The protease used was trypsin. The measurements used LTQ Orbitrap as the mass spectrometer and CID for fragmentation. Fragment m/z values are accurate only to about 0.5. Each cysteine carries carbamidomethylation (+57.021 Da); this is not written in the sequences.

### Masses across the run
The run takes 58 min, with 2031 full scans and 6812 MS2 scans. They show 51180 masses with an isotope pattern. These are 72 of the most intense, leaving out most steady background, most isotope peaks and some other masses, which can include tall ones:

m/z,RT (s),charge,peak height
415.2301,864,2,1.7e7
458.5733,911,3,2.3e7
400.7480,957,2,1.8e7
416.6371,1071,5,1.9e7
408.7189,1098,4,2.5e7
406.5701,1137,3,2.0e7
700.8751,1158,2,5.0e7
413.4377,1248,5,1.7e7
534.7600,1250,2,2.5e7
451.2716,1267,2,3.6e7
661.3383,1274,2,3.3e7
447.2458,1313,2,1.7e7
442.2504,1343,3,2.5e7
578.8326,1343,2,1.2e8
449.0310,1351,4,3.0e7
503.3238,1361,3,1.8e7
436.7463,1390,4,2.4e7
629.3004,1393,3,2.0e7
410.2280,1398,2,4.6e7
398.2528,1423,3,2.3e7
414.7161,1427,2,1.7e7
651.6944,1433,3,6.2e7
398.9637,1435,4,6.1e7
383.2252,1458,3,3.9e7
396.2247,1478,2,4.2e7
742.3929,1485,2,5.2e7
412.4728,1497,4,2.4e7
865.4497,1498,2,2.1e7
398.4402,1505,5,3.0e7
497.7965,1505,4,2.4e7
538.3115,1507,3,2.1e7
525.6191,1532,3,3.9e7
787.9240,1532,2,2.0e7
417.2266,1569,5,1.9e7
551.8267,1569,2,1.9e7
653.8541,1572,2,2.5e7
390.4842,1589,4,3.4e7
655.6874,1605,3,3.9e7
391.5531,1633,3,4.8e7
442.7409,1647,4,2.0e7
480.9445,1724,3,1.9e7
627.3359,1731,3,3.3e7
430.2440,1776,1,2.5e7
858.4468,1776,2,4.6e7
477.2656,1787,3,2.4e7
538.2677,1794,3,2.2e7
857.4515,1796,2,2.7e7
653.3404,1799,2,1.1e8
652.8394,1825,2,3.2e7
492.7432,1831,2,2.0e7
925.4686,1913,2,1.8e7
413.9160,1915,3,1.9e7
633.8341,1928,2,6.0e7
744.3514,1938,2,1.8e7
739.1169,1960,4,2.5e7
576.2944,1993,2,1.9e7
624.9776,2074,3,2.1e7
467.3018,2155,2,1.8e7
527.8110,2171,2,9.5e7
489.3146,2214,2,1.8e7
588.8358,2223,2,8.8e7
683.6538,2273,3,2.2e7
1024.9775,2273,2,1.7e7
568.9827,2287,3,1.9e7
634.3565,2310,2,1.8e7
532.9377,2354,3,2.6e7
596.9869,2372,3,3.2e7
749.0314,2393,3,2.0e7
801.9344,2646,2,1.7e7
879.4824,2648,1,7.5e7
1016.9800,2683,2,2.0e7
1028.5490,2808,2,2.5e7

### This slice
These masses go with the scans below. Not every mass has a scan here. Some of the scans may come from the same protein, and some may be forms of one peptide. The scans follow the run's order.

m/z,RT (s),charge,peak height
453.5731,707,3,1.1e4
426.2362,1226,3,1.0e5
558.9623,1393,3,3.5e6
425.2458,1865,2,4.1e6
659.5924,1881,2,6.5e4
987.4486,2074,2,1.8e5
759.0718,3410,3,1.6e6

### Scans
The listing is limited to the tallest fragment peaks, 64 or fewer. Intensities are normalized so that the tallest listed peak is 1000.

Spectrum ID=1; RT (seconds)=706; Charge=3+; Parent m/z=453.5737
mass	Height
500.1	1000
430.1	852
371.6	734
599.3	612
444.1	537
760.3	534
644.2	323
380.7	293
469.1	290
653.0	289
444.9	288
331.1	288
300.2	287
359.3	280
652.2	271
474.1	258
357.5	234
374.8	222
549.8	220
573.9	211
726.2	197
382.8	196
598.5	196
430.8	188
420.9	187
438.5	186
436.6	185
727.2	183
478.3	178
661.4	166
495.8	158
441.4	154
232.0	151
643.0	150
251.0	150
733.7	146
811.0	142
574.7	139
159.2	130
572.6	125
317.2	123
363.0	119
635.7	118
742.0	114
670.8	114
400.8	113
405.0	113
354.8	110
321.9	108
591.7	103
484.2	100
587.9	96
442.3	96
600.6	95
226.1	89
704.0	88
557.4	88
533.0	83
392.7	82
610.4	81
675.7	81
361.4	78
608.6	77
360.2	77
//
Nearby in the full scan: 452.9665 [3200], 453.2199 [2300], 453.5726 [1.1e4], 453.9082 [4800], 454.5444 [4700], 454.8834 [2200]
Assigned peaks:
ion	m/z
y2	232.0
y8^2	430.1
b6^2	371.6
b4 or b9^2	500.1
Interpretation: EDRVEIIGSQGR
Confidence in the match: tentative
Could also be: -

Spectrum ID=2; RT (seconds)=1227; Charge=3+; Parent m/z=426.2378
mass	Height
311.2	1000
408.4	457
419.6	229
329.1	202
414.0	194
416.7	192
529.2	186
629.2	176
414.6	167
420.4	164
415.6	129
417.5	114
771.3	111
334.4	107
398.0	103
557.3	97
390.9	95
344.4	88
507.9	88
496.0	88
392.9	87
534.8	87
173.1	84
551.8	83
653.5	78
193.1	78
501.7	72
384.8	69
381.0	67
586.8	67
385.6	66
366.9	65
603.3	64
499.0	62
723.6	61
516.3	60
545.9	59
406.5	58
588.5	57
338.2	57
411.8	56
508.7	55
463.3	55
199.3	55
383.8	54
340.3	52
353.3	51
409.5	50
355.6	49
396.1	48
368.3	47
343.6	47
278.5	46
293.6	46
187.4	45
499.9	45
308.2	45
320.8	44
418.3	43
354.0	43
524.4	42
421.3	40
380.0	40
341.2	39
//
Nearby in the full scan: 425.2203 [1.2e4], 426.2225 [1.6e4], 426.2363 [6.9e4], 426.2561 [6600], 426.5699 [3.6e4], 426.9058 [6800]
Assigned peaks: none
Interpretation: not identified

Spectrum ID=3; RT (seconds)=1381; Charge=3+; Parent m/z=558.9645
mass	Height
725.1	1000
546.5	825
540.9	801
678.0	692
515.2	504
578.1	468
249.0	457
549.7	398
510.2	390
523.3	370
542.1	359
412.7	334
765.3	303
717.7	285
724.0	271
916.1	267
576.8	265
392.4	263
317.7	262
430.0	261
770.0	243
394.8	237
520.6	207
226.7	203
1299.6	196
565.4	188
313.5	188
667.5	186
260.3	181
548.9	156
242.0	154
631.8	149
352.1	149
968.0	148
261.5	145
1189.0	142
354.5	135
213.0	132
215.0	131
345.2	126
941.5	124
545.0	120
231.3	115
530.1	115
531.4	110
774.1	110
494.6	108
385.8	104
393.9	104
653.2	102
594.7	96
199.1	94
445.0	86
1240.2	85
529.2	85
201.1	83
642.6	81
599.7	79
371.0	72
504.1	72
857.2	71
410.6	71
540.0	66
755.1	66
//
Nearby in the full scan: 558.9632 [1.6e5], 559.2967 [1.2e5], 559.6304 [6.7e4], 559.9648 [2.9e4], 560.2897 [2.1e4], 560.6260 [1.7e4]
Assigned peaks:
ion	m/z
y7^2	410.6
y9^2	523.3
y13^2	717.7
b14^2	765.3
Interpretation: IQAVAFPQARMADEK
Confidence in the match: speculative
Could also be: -

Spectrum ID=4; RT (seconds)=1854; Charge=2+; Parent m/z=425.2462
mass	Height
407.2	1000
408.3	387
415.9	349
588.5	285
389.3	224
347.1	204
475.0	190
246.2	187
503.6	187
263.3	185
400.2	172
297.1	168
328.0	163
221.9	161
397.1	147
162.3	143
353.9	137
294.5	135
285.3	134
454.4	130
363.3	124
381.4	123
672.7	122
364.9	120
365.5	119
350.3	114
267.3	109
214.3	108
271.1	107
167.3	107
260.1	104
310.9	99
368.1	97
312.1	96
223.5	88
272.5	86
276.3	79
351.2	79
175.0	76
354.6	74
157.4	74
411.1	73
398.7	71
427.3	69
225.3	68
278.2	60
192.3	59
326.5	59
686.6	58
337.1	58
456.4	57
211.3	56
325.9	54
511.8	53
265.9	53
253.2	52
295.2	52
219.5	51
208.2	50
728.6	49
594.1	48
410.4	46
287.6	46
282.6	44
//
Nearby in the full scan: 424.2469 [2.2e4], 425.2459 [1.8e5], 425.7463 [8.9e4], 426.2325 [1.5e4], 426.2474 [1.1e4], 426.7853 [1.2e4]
Assigned peaks:
ion	m/z
y2	246.2
b3 or y3	347.1
precursor-H2O^2	415.9
Interpretation: AQFVGTVK
Confidence in the match: tentative
Could also be: -

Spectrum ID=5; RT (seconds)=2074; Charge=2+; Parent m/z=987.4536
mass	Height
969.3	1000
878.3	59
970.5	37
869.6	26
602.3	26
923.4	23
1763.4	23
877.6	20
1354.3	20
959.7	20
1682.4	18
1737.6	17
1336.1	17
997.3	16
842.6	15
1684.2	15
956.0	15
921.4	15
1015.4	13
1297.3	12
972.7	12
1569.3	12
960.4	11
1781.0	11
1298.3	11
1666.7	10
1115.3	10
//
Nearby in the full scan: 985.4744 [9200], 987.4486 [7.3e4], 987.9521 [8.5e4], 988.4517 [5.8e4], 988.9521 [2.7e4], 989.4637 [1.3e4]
Assigned peaks:
ion	m/z
y15-H2O^2	878.3
Interpretation: SIYIQADAAACFGDRCR
Confidence in the match: tentative
Could also be: -

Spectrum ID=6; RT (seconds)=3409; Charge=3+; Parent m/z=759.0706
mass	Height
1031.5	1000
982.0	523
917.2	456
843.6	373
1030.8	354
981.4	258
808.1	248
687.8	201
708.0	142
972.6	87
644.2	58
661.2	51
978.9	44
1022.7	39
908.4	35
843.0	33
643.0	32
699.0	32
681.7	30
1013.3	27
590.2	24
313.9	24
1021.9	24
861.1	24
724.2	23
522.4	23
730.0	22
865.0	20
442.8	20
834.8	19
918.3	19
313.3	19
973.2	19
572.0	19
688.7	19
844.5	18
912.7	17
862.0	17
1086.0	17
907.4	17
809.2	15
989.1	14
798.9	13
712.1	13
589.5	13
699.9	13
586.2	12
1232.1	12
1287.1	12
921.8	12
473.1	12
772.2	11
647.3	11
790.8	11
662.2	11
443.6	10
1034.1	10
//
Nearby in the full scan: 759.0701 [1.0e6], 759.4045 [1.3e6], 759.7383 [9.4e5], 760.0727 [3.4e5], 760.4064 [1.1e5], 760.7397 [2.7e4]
Assigned peaks: none
Interpretation: no reliable match

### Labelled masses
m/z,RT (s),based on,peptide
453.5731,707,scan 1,EDRVEIIGSQGR (only a guess)
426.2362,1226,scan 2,no label
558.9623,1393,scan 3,IQAVAFPQARMADEK (only a guess)
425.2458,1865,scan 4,AQFVGTVK (uncertain)
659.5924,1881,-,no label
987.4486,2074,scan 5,SIYIQADAAACFGDRCR (uncertain)
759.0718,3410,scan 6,no label